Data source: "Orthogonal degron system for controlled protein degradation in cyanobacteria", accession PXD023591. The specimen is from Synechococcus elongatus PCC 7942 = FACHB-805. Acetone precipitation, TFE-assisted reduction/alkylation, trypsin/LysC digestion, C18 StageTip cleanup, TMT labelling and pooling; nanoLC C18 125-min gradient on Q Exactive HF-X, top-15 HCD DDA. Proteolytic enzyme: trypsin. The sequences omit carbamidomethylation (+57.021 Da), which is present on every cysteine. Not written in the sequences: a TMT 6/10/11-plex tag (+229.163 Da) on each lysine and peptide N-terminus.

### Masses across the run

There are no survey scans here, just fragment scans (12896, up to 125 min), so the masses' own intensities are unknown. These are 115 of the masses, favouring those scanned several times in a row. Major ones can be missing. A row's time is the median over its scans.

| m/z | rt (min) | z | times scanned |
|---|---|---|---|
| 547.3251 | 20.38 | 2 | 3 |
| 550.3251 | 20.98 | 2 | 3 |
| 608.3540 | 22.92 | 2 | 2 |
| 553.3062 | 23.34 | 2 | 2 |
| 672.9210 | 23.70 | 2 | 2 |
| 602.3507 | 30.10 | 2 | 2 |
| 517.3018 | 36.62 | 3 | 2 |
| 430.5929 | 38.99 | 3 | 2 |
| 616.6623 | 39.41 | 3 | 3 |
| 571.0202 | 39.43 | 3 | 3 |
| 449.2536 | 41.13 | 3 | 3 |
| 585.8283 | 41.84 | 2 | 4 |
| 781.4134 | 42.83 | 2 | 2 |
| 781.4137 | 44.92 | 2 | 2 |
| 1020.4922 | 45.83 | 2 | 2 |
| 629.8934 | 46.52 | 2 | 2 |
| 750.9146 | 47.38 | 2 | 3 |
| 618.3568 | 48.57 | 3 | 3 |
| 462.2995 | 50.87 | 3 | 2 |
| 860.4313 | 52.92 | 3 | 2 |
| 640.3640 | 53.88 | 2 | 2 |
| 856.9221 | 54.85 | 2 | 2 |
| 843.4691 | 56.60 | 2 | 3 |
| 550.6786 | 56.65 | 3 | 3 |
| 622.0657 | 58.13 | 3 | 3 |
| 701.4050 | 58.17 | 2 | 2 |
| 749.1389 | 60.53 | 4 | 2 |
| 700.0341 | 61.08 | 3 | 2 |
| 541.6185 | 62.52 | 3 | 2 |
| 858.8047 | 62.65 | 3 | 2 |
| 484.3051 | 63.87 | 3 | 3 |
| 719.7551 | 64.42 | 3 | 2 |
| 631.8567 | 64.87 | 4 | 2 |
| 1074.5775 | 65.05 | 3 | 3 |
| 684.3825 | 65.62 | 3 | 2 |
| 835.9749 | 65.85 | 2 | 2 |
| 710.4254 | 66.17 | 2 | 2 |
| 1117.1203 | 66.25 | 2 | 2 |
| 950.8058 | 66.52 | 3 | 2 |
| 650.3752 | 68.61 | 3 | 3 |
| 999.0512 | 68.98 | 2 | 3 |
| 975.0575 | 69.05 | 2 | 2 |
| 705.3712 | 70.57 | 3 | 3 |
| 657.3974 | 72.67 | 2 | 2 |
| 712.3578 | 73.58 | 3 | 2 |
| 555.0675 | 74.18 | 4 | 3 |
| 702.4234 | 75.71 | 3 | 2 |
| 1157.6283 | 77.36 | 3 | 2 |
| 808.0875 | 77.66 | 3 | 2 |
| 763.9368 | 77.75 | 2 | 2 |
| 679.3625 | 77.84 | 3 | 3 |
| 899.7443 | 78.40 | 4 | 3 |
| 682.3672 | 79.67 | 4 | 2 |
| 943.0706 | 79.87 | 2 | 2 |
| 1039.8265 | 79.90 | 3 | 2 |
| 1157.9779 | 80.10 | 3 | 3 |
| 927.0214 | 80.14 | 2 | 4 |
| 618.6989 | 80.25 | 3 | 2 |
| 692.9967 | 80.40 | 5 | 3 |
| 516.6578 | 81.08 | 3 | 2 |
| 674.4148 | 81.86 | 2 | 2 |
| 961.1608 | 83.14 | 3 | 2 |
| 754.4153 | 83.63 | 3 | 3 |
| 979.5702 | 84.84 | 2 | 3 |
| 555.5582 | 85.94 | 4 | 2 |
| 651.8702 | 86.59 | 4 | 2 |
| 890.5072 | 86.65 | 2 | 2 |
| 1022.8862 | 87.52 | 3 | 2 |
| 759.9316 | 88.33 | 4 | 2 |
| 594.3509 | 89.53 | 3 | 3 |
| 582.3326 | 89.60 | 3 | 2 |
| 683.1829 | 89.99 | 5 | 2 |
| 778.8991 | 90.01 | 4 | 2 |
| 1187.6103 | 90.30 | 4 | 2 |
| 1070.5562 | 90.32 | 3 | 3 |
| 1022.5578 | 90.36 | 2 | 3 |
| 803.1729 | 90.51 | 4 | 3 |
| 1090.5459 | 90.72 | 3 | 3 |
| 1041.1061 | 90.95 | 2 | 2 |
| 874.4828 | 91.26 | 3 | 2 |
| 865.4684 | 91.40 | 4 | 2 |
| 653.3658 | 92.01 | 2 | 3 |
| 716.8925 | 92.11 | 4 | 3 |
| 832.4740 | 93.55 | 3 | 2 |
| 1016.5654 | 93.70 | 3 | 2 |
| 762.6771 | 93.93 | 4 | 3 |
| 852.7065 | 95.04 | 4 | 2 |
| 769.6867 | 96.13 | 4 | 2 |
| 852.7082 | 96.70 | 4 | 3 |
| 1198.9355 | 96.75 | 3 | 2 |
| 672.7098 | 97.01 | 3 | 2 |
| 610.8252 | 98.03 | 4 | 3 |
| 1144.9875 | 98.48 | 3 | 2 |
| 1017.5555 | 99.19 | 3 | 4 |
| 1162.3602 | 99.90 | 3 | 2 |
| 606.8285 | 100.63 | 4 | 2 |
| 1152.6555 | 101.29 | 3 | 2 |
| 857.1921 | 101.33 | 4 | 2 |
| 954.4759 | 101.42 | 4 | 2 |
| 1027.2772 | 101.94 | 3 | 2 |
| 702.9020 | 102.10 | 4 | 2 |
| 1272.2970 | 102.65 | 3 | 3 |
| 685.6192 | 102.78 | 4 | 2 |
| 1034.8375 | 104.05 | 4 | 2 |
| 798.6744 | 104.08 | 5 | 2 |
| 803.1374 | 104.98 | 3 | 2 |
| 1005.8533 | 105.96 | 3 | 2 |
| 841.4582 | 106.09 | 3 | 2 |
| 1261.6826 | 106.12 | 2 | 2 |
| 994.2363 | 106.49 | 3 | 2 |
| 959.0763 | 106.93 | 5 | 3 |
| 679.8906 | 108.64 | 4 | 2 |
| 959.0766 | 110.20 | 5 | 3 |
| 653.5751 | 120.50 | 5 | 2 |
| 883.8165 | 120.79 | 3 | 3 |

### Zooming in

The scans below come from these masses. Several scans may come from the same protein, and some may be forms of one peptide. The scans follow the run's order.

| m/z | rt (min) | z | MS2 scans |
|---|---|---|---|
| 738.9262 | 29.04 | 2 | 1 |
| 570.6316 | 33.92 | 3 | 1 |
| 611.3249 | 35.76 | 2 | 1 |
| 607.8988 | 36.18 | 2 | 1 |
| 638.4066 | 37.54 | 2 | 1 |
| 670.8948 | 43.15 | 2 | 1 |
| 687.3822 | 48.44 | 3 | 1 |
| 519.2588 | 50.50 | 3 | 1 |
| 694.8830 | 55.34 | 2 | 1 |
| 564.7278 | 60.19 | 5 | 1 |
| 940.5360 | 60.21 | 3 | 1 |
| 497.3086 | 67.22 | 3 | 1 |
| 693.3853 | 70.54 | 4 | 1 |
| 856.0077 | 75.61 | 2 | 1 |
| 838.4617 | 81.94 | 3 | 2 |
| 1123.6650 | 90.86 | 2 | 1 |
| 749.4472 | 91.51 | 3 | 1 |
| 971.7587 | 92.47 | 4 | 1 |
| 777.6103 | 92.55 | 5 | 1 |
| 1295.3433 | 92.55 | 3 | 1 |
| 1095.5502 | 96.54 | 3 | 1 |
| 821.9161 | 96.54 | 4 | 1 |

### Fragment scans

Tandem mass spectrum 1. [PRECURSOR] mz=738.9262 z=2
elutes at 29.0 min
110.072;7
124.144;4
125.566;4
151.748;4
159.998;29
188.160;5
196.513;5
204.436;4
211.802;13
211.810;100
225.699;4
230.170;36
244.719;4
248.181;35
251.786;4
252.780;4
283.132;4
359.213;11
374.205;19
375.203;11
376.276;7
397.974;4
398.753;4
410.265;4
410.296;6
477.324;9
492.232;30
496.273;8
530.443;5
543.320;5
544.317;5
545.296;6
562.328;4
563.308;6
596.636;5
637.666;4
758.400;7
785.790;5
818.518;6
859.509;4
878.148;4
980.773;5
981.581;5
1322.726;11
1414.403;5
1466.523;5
Assigned peaks: 110.072 immonium H | 230.170 whole tag | 359.213 b1 | 376.276 y1 | 477.324 y2 | 496.273 b2 | 758.400 b4 | 818.518 y5 | 981.581 y6
Call: EHYVIETK 90%

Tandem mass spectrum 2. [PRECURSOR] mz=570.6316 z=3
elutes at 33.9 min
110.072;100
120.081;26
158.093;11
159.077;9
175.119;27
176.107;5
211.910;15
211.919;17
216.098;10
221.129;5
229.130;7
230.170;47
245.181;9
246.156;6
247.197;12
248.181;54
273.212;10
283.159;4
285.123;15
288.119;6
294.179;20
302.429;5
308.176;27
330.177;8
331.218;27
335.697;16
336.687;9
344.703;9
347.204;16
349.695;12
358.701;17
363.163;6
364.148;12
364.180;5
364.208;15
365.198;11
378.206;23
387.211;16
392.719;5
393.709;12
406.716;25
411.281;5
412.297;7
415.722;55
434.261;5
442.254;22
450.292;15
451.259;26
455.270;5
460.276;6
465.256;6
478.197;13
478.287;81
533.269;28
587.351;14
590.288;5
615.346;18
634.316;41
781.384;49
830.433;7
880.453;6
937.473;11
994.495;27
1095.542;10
Assigned peaks: 110.072 immonium H | 120.081 immonium F | 158.093 y1-NH3 | 159.077 internal TG | 175.119 y1 | 216.098 internal TGG | 229.130 y2-NH3 | 230.170 whole tag | 246.156 y2 | 288.119 internal TGE | 308.176 b3^2+ | 330.177 y3-NH3 | 331.218 b1 | 347.204 y3 | 349.695 b4-H2O^2+ | 358.701 b4^2+ | 378.206 b5-H2O^2+ | 387.211 b5^2+ | 406.716 b6-H2O^2+ | 415.722 b6^2+ | 450.292 a2 | 460.276 b2-H2O | 465.256 b7^2+ | 478.287 b2 | 533.269 y5 | 587.351 a3 | 615.346 b3 | 634.316 y6 | 781.384 y7 | 830.433 b6 | 880.453 y8 | 937.473 y9 | 994.495 y10 | 1095.542 y11
Call: TFHTGGVFTGETAR 99%

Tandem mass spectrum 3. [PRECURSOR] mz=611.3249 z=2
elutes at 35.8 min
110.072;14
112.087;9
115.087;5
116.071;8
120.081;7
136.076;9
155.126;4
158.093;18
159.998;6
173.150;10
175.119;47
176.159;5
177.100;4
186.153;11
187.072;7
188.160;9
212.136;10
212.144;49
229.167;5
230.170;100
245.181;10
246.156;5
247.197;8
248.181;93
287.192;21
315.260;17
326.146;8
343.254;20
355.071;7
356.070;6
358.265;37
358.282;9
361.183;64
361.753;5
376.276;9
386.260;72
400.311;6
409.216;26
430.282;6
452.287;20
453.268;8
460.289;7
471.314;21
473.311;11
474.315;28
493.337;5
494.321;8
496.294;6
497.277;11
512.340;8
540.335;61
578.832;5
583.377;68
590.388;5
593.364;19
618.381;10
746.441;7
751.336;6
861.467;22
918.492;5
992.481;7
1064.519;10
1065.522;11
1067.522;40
Assigned peaks: 112.087 immonium R-NH3 | 120.081 immonium F | 158.093 y1-NH3 | 175.119 y1 | 230.170 whole tag | 315.260 a1 | 343.254 b1 | 361.183 y3 | 471.314 b2 | 590.388 a3 | 618.381 b3 | 746.441 b4 | 751.336 y6 | 861.467 b5 | 918.492 b6
Call: LQFQDGER 99%

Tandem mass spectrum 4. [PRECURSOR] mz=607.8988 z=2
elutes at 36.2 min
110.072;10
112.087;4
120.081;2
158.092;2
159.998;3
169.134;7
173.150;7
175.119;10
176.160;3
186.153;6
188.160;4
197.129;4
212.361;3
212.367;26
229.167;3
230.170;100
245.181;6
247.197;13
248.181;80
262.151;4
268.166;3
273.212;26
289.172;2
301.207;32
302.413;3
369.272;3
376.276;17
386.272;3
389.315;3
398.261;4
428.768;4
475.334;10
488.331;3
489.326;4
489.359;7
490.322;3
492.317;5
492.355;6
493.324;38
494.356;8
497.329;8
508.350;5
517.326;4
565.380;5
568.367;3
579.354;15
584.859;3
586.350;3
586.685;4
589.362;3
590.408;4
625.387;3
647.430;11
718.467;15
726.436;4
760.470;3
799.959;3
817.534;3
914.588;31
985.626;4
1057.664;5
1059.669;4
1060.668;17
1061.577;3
Assigned peaks: 230.170 whole tag | 268.166 internal PVA | 273.212 a1 | 301.207 b1 | 376.276 y1 | 398.261 b2 | 489.359 y2 | 497.329 b3 | 568.367 b4 | 590.408 y3 | 625.387 b5 | 647.430 y4 | 718.467 y5 | 726.436 b6 | 817.534 y6 | 914.588 y7
Call: APVAGTIK 99%

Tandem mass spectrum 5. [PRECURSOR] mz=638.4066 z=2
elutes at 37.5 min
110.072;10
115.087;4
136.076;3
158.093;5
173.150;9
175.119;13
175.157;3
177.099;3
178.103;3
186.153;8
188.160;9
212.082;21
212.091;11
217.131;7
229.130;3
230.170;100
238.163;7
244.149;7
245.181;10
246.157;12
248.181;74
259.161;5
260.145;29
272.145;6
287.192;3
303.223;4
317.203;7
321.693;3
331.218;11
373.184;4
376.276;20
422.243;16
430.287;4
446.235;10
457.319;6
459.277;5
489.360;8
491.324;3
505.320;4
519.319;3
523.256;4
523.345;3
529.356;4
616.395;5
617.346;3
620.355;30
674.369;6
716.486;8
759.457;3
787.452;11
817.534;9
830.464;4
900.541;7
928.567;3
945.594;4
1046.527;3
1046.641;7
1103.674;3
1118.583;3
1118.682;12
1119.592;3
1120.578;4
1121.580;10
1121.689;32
Assigned peaks: 230.170 whole tag | 303.223 a1 | 331.218 b1 | 376.276 y1 | 459.277 b2 | 489.360 y2 | 617.346 b4 | 674.369 b5 | 716.486 y5 | 759.457 a6 | 787.452 b6 | 817.534 y6 | 900.541 b7 | 928.567 y7-NH3 | 945.594 y7
Call: TQTGGLLK 99%

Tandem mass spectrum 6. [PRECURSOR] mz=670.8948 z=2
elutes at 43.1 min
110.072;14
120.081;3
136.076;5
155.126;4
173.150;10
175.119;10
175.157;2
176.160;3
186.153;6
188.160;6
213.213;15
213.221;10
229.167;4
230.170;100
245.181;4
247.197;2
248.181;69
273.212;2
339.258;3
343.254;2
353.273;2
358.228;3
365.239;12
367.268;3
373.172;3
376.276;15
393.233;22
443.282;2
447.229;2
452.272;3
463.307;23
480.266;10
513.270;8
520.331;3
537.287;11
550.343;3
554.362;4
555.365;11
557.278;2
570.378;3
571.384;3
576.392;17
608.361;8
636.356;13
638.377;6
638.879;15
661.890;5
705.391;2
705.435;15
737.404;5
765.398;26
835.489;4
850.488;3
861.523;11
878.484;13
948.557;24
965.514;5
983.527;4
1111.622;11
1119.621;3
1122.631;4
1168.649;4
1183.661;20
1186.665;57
Assigned peaks: 136.076 immonium Y | 230.170 whole tag | 365.239 a1 | 373.172 internal SGVE | 376.276 y1 | 393.233 b1 | 452.272 a2 | 463.307 y2 | 480.266 b2 | 537.287 b3 | 576.392 y3 | 608.361 a4 | 636.356 b4 | 661.890 parent-H2O^2+ | 705.435 y4 | 737.404 a5 | 765.398 b5 | 850.488 a6 | 861.523 y6 | 878.484 b6 | 948.557 y7 | 965.514 b7
Call: YSGVEISK 99%

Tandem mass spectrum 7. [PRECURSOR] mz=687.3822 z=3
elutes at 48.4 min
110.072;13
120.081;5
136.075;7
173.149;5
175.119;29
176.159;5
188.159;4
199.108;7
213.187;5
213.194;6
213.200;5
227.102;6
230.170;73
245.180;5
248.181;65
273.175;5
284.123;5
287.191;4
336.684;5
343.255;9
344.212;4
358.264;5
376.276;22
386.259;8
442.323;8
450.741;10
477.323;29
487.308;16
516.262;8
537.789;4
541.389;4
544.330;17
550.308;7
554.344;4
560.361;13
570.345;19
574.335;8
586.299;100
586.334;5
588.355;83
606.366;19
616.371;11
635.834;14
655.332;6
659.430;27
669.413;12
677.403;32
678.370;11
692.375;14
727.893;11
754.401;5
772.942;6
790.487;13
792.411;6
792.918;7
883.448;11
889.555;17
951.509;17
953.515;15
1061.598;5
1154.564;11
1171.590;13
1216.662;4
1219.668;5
Assigned peaks: 230.170 whole tag | 336.684 b4^2+ | 344.212 b1 | 358.264 y1-H2O | 376.276 y1 | 450.741 b6^2+ | 477.323 y2 | 516.262 b3 | 586.299 b9^2+ | 588.355 y3-H2O | 606.366 y3 | 635.834 b10^2+ | 655.332 b4-NH3 | 677.403 y4 | 692.375 b11^2+ | 727.893 b12^2+ | 754.401 b5-NH3 | 772.942 y12^2+ | 790.487 y5 | 792.411 b13^2+ | 792.918 b13^2+ isotope | 883.448 b6-NH3 | 889.555 y6 | 1061.598 y8 | 1154.564 b9-NH3 | 1171.590 b9
Call: NGDRVEVGDVLAETK 99%

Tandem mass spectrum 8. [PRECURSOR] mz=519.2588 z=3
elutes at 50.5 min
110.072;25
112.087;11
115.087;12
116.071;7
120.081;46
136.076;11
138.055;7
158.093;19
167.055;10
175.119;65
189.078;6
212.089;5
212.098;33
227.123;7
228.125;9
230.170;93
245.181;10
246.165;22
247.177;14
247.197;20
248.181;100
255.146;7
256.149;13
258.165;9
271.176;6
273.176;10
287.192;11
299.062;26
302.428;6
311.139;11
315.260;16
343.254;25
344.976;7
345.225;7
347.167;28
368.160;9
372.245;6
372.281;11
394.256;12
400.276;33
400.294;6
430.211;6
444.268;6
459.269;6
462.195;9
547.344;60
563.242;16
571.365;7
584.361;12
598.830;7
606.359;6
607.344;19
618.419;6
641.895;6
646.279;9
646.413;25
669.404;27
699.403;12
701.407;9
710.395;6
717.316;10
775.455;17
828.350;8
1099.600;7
Assigned peaks: 112.087 immonium R-NH3 | 120.081 immonium F | 158.093 y1-NH3 | 175.119 y1 | 230.170 whole tag | 287.192 b1 | 347.167 y3 | 372.281 a2 | 400.276 b2 | 462.195 y4 | 547.344 b3 | 563.242 y5 | 618.419 a4 | 646.279 y6-CH4SO | 646.413 b4 | 717.316 y7-CH4SO | 775.455 b5
Call: GLFVEAM(+15.99)TDGDR 99%
Likely co-fragmented peptide: IPSGFRPINVAR [z=3] - 345.225 y3 | 459.269 y4 | 584.361 b4 | 669.404 y6

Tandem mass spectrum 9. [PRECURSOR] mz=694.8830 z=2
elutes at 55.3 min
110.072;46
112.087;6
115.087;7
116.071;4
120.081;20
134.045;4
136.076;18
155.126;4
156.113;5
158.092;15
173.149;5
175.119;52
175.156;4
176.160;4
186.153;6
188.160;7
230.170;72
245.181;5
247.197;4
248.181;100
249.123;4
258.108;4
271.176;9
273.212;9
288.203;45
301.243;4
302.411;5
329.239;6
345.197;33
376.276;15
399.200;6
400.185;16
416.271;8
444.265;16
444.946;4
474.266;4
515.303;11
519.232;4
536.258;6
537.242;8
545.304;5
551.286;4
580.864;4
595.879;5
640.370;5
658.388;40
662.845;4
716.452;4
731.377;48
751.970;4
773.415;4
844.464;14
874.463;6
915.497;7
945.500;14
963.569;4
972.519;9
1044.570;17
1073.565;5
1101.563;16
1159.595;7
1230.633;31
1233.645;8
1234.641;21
Assigned peaks: 112.087 immonium R-NH3 | 158.092 y1-NH3 | 175.119 y1 | 230.170 whole tag | 258.108 internal AGE | 271.176 y2-NH3 | 288.203 y2 | 345.197 b1 | 416.271 a2 | 444.265 b2 | 474.266 y4 | 515.303 b3 | 545.304 y5 | 658.388 y6 | 731.377 b5 | 773.415 y7 | 844.464 b6 | 874.463 y8 | 915.497 b7 | 945.500 y9 | 972.519 b8 | 1044.570 y10 | 1073.565 a9 | 1101.563 b9
Call: DVATDLAGEIR 99%

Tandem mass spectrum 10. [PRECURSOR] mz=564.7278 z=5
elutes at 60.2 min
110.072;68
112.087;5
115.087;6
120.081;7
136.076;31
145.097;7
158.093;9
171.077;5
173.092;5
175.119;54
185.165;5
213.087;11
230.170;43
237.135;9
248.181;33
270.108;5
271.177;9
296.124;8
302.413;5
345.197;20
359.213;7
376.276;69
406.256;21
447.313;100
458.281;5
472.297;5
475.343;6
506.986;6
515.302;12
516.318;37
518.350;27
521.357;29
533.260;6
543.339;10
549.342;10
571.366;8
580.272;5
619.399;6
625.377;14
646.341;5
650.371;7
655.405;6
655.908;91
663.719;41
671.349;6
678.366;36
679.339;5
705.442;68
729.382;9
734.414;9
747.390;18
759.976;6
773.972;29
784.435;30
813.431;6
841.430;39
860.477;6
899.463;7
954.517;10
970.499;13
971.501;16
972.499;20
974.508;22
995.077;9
Assigned peaks: 110.072 immonium H | 145.097 internal TA-CO | 173.092 internal TA | 213.087 internal DP | 230.170 whole tag | 237.135 internal VH | 270.108 internal PGD | 359.213 b1 | 376.276 y1 | 447.313 y2 | 472.297 b2 | 516.318 b10^3+ | 518.350 y3 | 521.357 b5^2+ | 549.342 b11^3+ | 571.366 b3 | 619.399 y4 | 625.377 b13^3+ | 655.908 b8^2+ | 663.719 b14^3+ | 705.442 b9^2+ | 773.972 b10^2+ | 841.430 y14^2+ | 995.077 b14^2+
Call: EIVIKPGDVHVLDDPDTAAK 99%
Likely co-fragmented peptide: DIGYYLR [z=2] - 175.119 y1 | 458.281 b2 | 515.302 b3 | 671.349 y5 | 678.366 b4 | 784.435 y6 | 954.517 b6

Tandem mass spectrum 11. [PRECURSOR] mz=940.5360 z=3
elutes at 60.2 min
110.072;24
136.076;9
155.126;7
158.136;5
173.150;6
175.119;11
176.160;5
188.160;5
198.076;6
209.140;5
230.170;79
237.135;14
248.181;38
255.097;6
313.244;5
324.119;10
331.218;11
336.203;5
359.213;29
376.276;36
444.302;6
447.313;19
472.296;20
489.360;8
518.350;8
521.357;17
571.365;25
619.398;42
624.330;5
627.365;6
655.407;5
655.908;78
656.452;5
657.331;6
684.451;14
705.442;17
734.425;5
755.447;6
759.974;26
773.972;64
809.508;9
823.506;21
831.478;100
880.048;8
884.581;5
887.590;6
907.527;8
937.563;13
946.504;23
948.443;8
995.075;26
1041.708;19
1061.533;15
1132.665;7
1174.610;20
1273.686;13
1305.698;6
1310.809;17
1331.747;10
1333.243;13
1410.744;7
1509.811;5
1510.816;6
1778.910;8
The same neutral mass as scan 10, in a different charge state and at about the same time. Shared peaks include scan 10's b8^2+, b9^2+, b10^2+, b14^2+, y1, y2, y3 and y4.
Assigned peaks: 110.072 immonium H | 209.140 internal VH-CO | 230.170 whole tag | 237.135 internal VH | 331.218 a1 | 336.203 internal VHV | 359.213 b1 | 376.276 y1 | 444.302 a2 | 447.313 y2 | 472.296 b2 | 518.350 y3 | 521.357 b5^2+ | 571.365 b3 | 619.398 y4 | 627.365 internal KPGD | 655.908 b8^2+ | 656.452 a4 | 684.451 b4 | 705.442 b9^2+ | 734.425 y5 | 773.972 b10^2+ | 823.506 b11^2+ | 831.478 y6 | 880.048 b12^2+ | 937.563 b13^2+ | 946.504 y7 | 995.075 b14^2+ | 1041.708 b5 | 1061.533 y8 | 1174.610 y9 | 1273.686 y10 | 1310.809 b8 | 1410.744 y11 | 1509.811 y12 | 1510.816 y12 isotope | 1778.910 y15
Call: EIVIKPGDVHVLDDPDTAAK 90%

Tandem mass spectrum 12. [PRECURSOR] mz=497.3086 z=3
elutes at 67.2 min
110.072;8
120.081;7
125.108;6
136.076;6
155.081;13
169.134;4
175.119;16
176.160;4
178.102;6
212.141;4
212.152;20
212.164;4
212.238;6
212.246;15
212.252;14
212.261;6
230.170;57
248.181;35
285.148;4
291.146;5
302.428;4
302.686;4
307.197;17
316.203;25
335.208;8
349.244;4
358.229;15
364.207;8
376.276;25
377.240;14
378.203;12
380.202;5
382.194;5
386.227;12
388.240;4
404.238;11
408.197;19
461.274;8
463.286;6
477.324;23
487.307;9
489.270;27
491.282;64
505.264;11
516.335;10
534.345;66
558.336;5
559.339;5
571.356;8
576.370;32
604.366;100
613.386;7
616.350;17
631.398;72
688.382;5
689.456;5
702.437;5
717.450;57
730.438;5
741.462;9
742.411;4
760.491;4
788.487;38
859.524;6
Assigned peaks: 120.081 immonium F | 155.081 internal PG | 230.170 whole tag | 307.197 y4-H2O^2+ | 316.203 y4^2+ | 349.244 a1 | 376.276 y1 | 377.240 b1 | 463.286 a2 | 477.324 y2 | 491.282 b2 | 516.335 y3-H2O | 534.345 y3 | 576.370 a3 | 604.366 b3 | 613.386 y4-H2O | 631.398 y4 | 689.456 a4 | 702.437 y5 | 717.450 b4 | 760.491 a5 | 788.487 b5 | 859.524 b6
Call: FNLLAAPGTK 99%

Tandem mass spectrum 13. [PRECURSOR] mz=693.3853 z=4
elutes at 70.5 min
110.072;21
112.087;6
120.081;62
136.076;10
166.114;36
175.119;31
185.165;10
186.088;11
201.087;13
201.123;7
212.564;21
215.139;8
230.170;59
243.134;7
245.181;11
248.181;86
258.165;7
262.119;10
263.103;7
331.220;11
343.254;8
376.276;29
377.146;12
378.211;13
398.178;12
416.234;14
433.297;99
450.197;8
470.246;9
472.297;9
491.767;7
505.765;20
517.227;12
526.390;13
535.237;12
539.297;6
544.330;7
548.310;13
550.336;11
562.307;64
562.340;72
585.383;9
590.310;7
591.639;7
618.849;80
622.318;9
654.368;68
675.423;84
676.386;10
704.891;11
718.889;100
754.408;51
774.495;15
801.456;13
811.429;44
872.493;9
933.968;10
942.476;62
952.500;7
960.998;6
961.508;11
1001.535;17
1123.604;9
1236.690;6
Assigned peaks: 110.072 immonium H | 112.087 immonium R-NH3 | 120.081 immonium F | 186.088 internal AN | 201.087 internal EA | 215.139 internal LE-CO | 230.170 whole tag | 243.134 internal LE | 262.119 internal NF | 263.103 internal FD | 331.220 b1 | 376.276 y1 | 377.146 internal NFD | 433.297 y2 | 470.246 b6^2+ | 505.765 b7^2+ | 544.330 y3-H2O | 562.307 b8^2+ | 562.340 y3 | 590.310 b14^3+ | 618.849 b9^2+ | 654.368 b10^2+ | 675.423 y4 | 718.889 b11^2+ | 754.408 b12^2+ | 774.495 y5 | 811.429 b13^2+ | 872.493 y14-NH3^2+ | 933.968 b15-NH3^2+ | 942.476 b15^2+ | 1123.604 b8 | 1236.690 b9
Call: TRHGEEALLAEANFDLVLEGK 99%

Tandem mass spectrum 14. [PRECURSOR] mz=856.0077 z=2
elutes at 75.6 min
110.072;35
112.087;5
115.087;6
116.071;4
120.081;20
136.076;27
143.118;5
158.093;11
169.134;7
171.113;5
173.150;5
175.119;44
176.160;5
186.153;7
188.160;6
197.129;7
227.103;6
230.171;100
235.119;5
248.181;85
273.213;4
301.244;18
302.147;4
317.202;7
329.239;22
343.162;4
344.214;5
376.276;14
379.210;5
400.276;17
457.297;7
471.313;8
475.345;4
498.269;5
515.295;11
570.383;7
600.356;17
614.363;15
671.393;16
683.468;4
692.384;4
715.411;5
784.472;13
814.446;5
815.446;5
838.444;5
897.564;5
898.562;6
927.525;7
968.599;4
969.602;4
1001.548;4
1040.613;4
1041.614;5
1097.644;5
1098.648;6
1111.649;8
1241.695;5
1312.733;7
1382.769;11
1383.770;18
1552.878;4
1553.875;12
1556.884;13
Assigned peaks: 112.087 immonium R-NH3 | 158.093 y1-NH3 | 175.119 y1 | 230.171 whole tag | 301.244 a1 | 302.147 y3-NH3 | 329.239 b1 | 343.162 internal AAEA | 400.276 b2 | 471.313 b3 | 498.269 y5-NH3 | 515.295 y5 | 600.356 b4 | 614.363 y6 | 671.393 b5 | 784.472 b6 | 814.446 y8 | 815.446 y8 isotope | 897.564 b7 | 898.562 b7 isotope | 927.525 y9 | 968.599 b8 | 969.602 b8 isotope | 1040.613 y10 | 1041.614 y10 isotope | 1097.644 b9 | 1098.648 b9 isotope | 1111.649 y11 | 1382.769 y14 | 1383.770 y14 isotope
Call: VAAEAILAEVPVSGR 99%

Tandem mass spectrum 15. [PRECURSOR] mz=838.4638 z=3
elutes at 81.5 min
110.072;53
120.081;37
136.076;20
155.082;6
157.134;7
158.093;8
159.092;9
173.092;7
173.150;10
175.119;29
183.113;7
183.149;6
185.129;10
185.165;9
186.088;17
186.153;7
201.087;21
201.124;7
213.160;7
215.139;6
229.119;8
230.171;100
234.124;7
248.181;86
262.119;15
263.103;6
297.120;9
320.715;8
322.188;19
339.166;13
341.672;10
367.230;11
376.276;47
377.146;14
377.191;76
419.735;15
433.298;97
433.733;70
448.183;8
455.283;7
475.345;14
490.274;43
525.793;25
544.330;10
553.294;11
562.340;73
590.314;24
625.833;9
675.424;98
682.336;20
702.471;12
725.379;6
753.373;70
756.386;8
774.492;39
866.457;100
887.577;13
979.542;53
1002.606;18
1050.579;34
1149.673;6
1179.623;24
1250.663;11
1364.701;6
Relative to scan 13, the neutral mass is about 257.14 Da lighter. Shared peaks include that scan's y1, y2, y3, y4 and y5. Shifted by that mass, divided by the ion's charge: scan 13's b6^2+ to 341.672 (b4^2+ here), b7^2+ to 377.191 (b5^2+ here), b8 to 866.457 (b6 here), b8^2+ to 433.733 (b6^2+ here), b9 to 979.542 (b7 here).
Assigned peaks: 110.072 immonium H | 120.081 immonium F | 157.134 internal AL-CO | 158.093 internal AN-CO | 173.092 internal EA-CO | 185.129 internal AL | 185.165 internal LV-CO | 186.088 internal AN | 201.087 internal EA | 201.124 internal DL-CO | 213.160 internal LV | 229.119 internal DL | 230.171 whole tag | 234.124 internal NF-CO | 262.119 internal NF | 263.103 internal FD | 341.672 b4^2+ | 367.230 b1 | 376.276 y1 | 377.146 internal NFD | 377.191 b5^2+ | 433.298 y2 | 433.733 b6^2+ | 448.183 internal ANFD | 455.283 internal LVLE | 490.274 b7^2+ | 525.793 b8^2+ | 544.330 y3-H2O | 553.294 b3 | 562.340 y3 | 590.314 b9^2+ | 625.833 b10^2+ | 675.424 y4 | 682.336 b4 | 725.379 a5 | 753.373 b5 | 756.386 b12^2+ | 774.492 y5 | 866.457 b6 | 887.577 y6 | 979.542 b7 | 1002.606 y7 | 1050.579 b8 | 1149.673 y8 | 1179.623 b9 | 1250.663 b10 | 1364.701 b11
Call: HGEEALLAEANFDLVLEGK 99%

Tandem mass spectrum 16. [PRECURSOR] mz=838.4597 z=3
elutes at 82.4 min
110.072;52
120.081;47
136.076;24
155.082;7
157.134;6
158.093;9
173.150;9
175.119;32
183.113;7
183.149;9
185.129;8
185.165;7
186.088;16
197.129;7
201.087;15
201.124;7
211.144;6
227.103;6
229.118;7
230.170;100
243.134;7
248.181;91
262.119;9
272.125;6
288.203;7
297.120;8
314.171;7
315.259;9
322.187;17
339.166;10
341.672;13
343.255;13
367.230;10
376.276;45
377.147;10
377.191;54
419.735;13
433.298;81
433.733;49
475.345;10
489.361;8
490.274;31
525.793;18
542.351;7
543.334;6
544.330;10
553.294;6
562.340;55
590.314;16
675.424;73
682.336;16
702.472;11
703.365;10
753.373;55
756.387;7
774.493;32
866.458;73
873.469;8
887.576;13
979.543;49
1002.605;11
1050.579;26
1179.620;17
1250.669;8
Same precursor as scan 15. Recurring here: that scan's b12^2+, y1, y2, y3, y4, y5, y6 and y7.
Assigned peaks: 110.072 immonium H | 120.081 immonium F | 157.134 internal AL-CO | 158.093 internal AN-CO | 185.129 internal AL | 186.088 internal AN | 201.087 internal EA | 201.124 internal DL-CO | 229.118 internal DL | 230.170 whole tag | 243.134 internal LE | 262.119 internal NF | 272.125 internal AEA | 314.171 internal EAL | 341.672 b4^2+ | 367.230 b1 | 376.276 y1 | 377.147 internal NFD | 377.191 b5^2+ | 433.298 y2 | 433.733 b6^2+ | 490.274 b7^2+ | 525.793 b8^2+ | 544.330 y3-H2O | 553.294 b3 | 562.340 y3 | 590.314 b9^2+ | 675.424 y4 | 682.336 b4 | 753.373 b5 | 756.387 b12^2+ | 774.493 y5 | 866.458 b6 | 887.576 y6 | 979.543 b7 | 1002.605 y7 | 1050.579 b8 | 1179.620 b9 | 1250.669 b10
Call: HGEEALLAEANFDLVLEGK 99%

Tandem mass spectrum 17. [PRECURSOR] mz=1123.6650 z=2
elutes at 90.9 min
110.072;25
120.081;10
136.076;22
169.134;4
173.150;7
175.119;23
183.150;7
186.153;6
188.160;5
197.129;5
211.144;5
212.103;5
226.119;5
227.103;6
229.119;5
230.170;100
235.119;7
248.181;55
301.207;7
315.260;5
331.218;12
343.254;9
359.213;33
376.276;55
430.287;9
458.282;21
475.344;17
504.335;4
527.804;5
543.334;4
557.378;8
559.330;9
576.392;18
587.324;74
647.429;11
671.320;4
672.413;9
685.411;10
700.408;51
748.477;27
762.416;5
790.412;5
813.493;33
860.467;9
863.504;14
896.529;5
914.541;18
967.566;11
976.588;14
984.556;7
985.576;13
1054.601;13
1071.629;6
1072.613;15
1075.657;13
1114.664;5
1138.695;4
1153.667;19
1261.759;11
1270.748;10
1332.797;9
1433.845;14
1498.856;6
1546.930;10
Assigned peaks: 229.119 internal VE | 230.170 whole tag | 331.218 a1 | 359.213 b1 | 376.276 y1 | 430.287 a2 | 458.282 b2 | 475.344 y2 | 559.330 a3 | 576.392 y3 | 587.324 b3 | 647.429 y4 | 672.413 a4 | 700.408 b4 | 748.477 y5 | 813.493 b5 | 863.504 y6 | 896.529 b6-H2O | 914.541 b6 | 967.566 b7-H2O | 976.588 y7 | 985.576 b7 | 1054.601 b8-H2O | 1072.613 b8 | 1075.657 y8 | 1114.664 parent-H2O^2+ | 1153.667 b9-H2O | 1261.759 y10 | 1270.748 b10 | 1332.797 y11 | 1433.845 y12 | 1498.856 b12 | 1546.930 y13
Call: EVEIITASVVLDTATVK 99%

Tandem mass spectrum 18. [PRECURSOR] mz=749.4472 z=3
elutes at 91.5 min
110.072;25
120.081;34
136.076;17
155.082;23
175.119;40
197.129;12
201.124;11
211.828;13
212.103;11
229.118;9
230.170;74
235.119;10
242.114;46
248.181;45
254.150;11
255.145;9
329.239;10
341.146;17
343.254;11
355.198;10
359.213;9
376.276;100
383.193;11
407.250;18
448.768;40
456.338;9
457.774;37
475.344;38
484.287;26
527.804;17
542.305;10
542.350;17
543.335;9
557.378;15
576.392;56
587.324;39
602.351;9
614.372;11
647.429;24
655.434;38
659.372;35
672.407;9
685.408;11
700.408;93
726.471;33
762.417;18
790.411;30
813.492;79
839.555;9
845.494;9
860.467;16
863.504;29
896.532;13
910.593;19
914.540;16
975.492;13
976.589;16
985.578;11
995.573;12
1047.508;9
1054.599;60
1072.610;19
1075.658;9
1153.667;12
The same neutral mass as scan 17, at another charge. Shared peaks include scan 17's b8, y1, y2, y3, y4, y6, y7 and y8.
Assigned peaks: 201.124 internal TV | 229.118 internal VE | 230.170 whole tag | 359.213 b1 | 376.276 y1 | 475.344 y2 | 576.392 y3 | 587.324 b3 | 647.429 y4 | 700.408 b4 | 813.492 b5 | 845.494 y6-H2O | 863.504 y6 | 896.532 b6-H2O | 914.540 b6 | 976.589 y7 | 985.578 b7 | 1054.599 b8-H2O | 1072.610 b8 | 1075.658 y8 | 1153.667 b9-H2O
Call: EVEIITASVVLDTATVK 99%
Likely co-fragmented peptide: GPAFGMPGVEVDGMDVLAVR [z=3] - 175.119 y1 | 557.378 y5 | 602.351 b4 | 659.372 b5 | 672.407 y6 | 790.411 b6 | 860.467 y8 | 975.492 y9

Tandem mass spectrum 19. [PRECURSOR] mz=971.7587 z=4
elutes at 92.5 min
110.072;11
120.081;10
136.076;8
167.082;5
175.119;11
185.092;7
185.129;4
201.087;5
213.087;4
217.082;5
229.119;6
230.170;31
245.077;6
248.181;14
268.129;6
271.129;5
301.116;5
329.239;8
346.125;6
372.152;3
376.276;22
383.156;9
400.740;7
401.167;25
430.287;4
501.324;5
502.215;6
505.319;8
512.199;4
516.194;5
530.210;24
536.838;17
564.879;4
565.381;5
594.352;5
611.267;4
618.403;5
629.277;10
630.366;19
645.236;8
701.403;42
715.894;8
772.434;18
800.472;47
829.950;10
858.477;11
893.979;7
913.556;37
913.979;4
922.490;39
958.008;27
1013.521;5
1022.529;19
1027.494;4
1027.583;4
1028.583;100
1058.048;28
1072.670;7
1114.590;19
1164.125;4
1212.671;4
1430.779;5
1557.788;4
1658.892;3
Assigned peaks: 167.082 internal PS-H2O | 185.092 internal PS | 185.129 internal LA | 201.087 internal AE | 213.087 internal DP | 217.082 internal TD | 229.119 internal LD | 230.170 whole tag | 245.077 internal DE | 301.116 internal GQD | 329.239 b1 | 346.125 internal TDE | 372.152 internal AGQD | 376.276 y1 | 401.167 internal DPST | 430.287 b2 | 501.324 b3 | 505.319 y2 | 530.210 internal PSTDE | 536.838 y7^2+ | 594.352 y8^2+ | 618.403 y3 | 629.277 internal PSTDEV | 630.366 b4 | 701.403 b5 | 715.894 y10^2+ | 772.434 y11^2+ | 800.472 b6 | 829.950 y12^2+ | 893.979 y13^2+ | 913.556 b7 | 913.979 y14-NH3^2+ | 922.490 y14^2+ | 958.008 y15^2+ | 1013.521 y16-H2O^2+ | 1022.529 y16^2+ | 1028.583 b8 | 1058.048 y17^2+ | 1072.670 y7 | 1114.590 y18^2+ | 1164.125 y19^2+ | 1212.671 b10 | 1430.779 y10 | 1557.788 b13 | 1658.892 y12
Call: VTAEAVLDPSTDEVLAEAGQDINEDLANRIEK 99%

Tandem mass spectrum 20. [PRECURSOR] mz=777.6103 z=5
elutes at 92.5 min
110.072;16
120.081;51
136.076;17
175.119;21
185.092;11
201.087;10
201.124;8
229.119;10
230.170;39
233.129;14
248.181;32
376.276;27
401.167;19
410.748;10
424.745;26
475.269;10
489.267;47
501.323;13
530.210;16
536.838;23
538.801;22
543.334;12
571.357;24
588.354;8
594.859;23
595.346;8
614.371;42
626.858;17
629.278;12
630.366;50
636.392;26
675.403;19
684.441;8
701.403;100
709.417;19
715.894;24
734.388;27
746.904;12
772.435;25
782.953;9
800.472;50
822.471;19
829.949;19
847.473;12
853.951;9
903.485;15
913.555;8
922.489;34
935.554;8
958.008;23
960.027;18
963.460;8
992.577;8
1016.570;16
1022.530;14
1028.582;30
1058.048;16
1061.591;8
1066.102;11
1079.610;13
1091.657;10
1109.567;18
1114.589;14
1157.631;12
The same neutral mass as scan 19, at another charge and at about the same time. The peaks in common include that scan's y10^2+, y11^2+, y12^2+, y14^2+, y15^2+, y16^2+, y17^2+ and y18^2+.
Assigned peaks: 230.170 whole tag | 376.276 y1 | 401.167 internal DPST | 501.323 b3 | 530.210 internal PSTDE | 536.838 y7^2+ | 629.278 internal PSTDEV | 630.366 b4 | 701.403 b5 | 715.894 y10^2+ | 772.435 y11^2+ | 800.472 b6 | 829.949 y12^2+ | 913.555 b7 | 922.489 y14^2+ | 958.008 y15^2+ | 1022.530 y16^2+ | 1028.582 b8 | 1058.048 y17^2+ | 1114.589 y18^2+
Call: VTAEAVLDPSTDEVLAEAGQDINEDLANRIEK 99%

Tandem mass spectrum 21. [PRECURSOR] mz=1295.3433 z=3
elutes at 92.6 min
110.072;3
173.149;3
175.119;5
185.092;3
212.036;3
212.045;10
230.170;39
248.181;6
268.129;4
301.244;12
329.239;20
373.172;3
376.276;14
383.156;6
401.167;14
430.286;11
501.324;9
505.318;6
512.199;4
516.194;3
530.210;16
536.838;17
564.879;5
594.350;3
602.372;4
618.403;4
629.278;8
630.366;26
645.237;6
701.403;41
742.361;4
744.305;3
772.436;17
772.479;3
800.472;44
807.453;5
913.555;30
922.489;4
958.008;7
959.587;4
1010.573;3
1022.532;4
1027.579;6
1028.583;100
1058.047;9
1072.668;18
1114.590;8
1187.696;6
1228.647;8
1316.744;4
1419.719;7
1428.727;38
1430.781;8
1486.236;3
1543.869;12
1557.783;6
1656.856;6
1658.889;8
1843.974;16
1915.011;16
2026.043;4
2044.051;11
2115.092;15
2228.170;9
The same neutral mass as scan 19, in a different charge state and at about the same time. The peaks in common include that scan's y10, y11^2+, y12, y14^2+, y15^2+, y16^2+, y17^2+ and y18^2+.
Assigned peaks: 185.092 internal PS | 230.170 whole tag | 301.244 a1 | 329.239 b1 | 373.172 internal TAEA | 376.276 y1 | 401.167 internal DPST | 430.286 b2 | 501.324 b3 | 505.318 y2 | 530.210 internal PSTDE | 536.838 y7^2+ | 594.350 y8^2+ | 602.372 a4 | 618.403 y3 | 629.278 internal PSTDEV | 630.366 b4 | 701.403 b5 | 772.436 y11^2+ | 772.479 a6 | 800.472 b6 | 913.555 b7 | 922.489 y14^2+ | 958.008 y15^2+ | 959.587 y6 | 1010.573 b8-H2O | 1022.532 y16^2+ | 1028.583 b8 | 1058.047 y17^2+ | 1072.668 y7 | 1114.590 y18^2+ | 1187.696 y8 | 1228.647 y20^2+ | 1316.744 y9 | 1419.719 y24-H2O^2+ | 1430.781 y10 | 1486.236 y25^2+ | 1543.869 y11 | 1557.783 b13 | 1656.856 b14 | 1658.889 y12 | 1843.974 y14 | 1915.011 y15 | 2026.043 y16-H2O | 2044.051 y16 | 2115.092 y17 | 2228.170 y18
Call: VTAEAVLDPSTDEVLAEAGQDINEDLANRIEK 99%

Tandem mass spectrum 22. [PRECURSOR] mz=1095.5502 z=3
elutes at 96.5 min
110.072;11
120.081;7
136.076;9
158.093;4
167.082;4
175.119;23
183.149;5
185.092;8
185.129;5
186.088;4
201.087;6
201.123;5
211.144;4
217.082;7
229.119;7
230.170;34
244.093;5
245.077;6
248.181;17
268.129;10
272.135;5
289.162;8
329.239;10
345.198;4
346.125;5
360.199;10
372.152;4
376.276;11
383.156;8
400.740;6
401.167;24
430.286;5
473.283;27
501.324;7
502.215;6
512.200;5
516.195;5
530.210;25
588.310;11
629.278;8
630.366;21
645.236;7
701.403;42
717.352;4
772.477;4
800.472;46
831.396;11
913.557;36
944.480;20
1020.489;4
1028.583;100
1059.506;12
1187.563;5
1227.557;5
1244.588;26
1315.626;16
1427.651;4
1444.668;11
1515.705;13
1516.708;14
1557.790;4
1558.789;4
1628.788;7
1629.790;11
Against scan 19, this peptide measures about 599.38 Da lighter. The peaks in common include that scan's b2, b3, b4, b5, b6, b7, b8 and b13. Shifted by that mass: scan 19's y7 to 473.283 (y4 here), y10 to 831.396 (y7 here), y12 to 1059.506 (y9 here).
Assigned peaks: 158.093 y1-NH3 | 167.082 internal PS-H2O | 175.119 y1 | 185.092 internal PS | 185.129 internal LA | 186.088 internal GQ | 201.087 internal AE | 201.123 internal LD-CO | 217.082 internal TD | 229.119 internal LD | 230.170 whole tag | 244.093 internal QD | 245.077 internal DE | 272.135 y2-NH3 | 289.162 y2 | 329.239 b1 | 346.125 internal TDE | 360.199 y3 | 372.152 internal AGQD | 401.167 internal DPST | 430.286 b2 | 473.283 y4 | 501.324 b3 | 530.210 internal PSTDE | 588.310 y5 | 629.278 internal PSTDEV | 630.366 b4 | 701.403 b5 | 717.352 y6 | 772.477 a6 | 800.472 b6 | 831.396 y7 | 913.557 b7 | 944.480 y8 | 1028.583 b8 | 1059.506 y9 | 1187.563 y10 | 1227.557 y11-NH3 | 1244.588 y11 | 1315.626 y12 | 1427.651 y13-NH3 | 1444.668 y13 | 1515.705 y14 | 1516.708 y14 isotope | 1557.790 b13 | 1558.789 b13 isotope | 1628.788 y15 | 1629.790 y15 isotope
Call: VTAEAVLDPSTDEVLAEAGQDINEDLANR 99%

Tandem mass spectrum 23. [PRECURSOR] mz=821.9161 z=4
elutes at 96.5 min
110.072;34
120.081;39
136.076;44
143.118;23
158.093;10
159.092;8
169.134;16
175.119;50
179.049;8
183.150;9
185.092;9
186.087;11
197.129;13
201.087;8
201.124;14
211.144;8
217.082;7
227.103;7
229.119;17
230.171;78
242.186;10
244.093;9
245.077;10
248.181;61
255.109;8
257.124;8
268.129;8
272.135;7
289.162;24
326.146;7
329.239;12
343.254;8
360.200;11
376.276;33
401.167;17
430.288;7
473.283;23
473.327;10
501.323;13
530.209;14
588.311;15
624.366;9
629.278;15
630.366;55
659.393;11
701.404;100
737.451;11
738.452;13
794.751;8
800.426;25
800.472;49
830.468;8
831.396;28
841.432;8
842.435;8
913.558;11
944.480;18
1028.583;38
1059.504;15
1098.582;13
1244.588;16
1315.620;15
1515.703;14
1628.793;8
Same neutral mass as scan 22, in a different charge state and at about the same time. Shared peaks include scan 22's y5, y7, y8, y9, y11, y12, y14 and y15.
Assigned peaks: 158.093 y1-NH3 | 175.119 y1 | 185.092 internal PS | 186.087 internal GQ | 201.087 internal AE | 201.124 internal LD-CO | 217.082 internal TD | 229.119 internal LD | 230.171 whole tag | 244.093 internal QD | 245.077 internal DE | 257.124 internal AGQ | 272.135 y2-NH3 | 289.162 y2 | 329.239 b1 | 360.200 y3 | 401.167 internal DPST | 430.288 b2 | 473.283 y4 | 473.327 a3 | 501.323 b3 | 530.209 internal PSTDE | 588.311 y5 | 629.278 internal PSTDEV | 630.366 b4 | 701.404 b5 | 800.472 b6 | 831.396 y7 | 913.558 b7 | 944.480 y8 | 1028.583 b8 | 1059.504 y9 | 1244.588 y11 | 1315.620 y12 | 1515.703 y14 | 1628.793 y15
Call: VTAEAVLDPSTDEVLAEAGQDINEDLANR 99%

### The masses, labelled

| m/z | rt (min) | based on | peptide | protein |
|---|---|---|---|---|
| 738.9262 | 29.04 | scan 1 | EHYVIETK | rpoC2 |
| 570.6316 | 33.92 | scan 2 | TFHTGGVFTGETAR | rpoC2 |
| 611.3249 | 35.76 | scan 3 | LQFQDGER | rpoC2 |
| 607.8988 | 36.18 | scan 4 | APVAGTIK | rpoC2 |
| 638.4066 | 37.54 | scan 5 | TQTGGLLK | rpoC2 |
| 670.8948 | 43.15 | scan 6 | YSGVEISK | rpoC2 |
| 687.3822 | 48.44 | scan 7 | NGDRVEVGDVLAETK | rpoC2 |
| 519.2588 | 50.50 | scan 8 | GLFVEAM(+15.99)TDGDR | rpoC2 |
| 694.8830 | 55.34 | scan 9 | DVATDLAGEIR | rpoC2 |
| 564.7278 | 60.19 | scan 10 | EIVIKPGDVHVLDDPDTAAK | rpoC2 |
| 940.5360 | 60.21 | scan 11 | EIVIKPGDVHVLDDPDTAAK | rpoC2 |
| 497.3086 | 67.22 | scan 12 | FNLLAAPGTK | rpoC2 |
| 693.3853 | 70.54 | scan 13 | TRHGEEALLAEANFDLVLEGK | rpoC2 |
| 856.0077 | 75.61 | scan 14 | VAAEAILAEVPVSGR | rpoC2 |
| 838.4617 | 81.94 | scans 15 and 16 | HGEEALLAEANFDLVLEGK | rpoC2 |
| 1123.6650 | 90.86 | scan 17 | EVEIITASVVLDTATVK | rpoC2 |
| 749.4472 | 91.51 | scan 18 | EVEIITASVVLDTATVK | rpoC2 |
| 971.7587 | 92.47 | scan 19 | VTAEAVLDPSTDEVLAEAGQDINEDLANRIEK | rpoC2 |
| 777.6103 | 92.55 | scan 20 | VTAEAVLDPSTDEVLAEAGQDINEDLANRIEK | rpoC2 |
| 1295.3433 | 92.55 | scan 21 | VTAEAVLDPSTDEVLAEAGQDINEDLANRIEK | rpoC2 |
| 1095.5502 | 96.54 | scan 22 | VTAEAVLDPSTDEVLAEAGQDINEDLANR | rpoC2 |
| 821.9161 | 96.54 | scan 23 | VTAEAVLDPSTDEVLAEAGQDINEDLANR | rpoC2 |

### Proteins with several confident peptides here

- Scans 1, 2, 3, 4, 5, 6, 7, 8, 9, 10, 11, 12, 13, 14, 15, 16, 17, 18, 19, 20, 21, 22 and 23: 17 peptides of DNA-directed RNA polymerase subunit beta' (rpoC2, Q31N15). These scans cover residues 226-237, 250-281, 341-354, 358-365, 377-397, 419-433, 444-454, 500-514, 536-552, 560-567, 572-581, 598-613, 685-704 and 778-785 of its 1318 residues.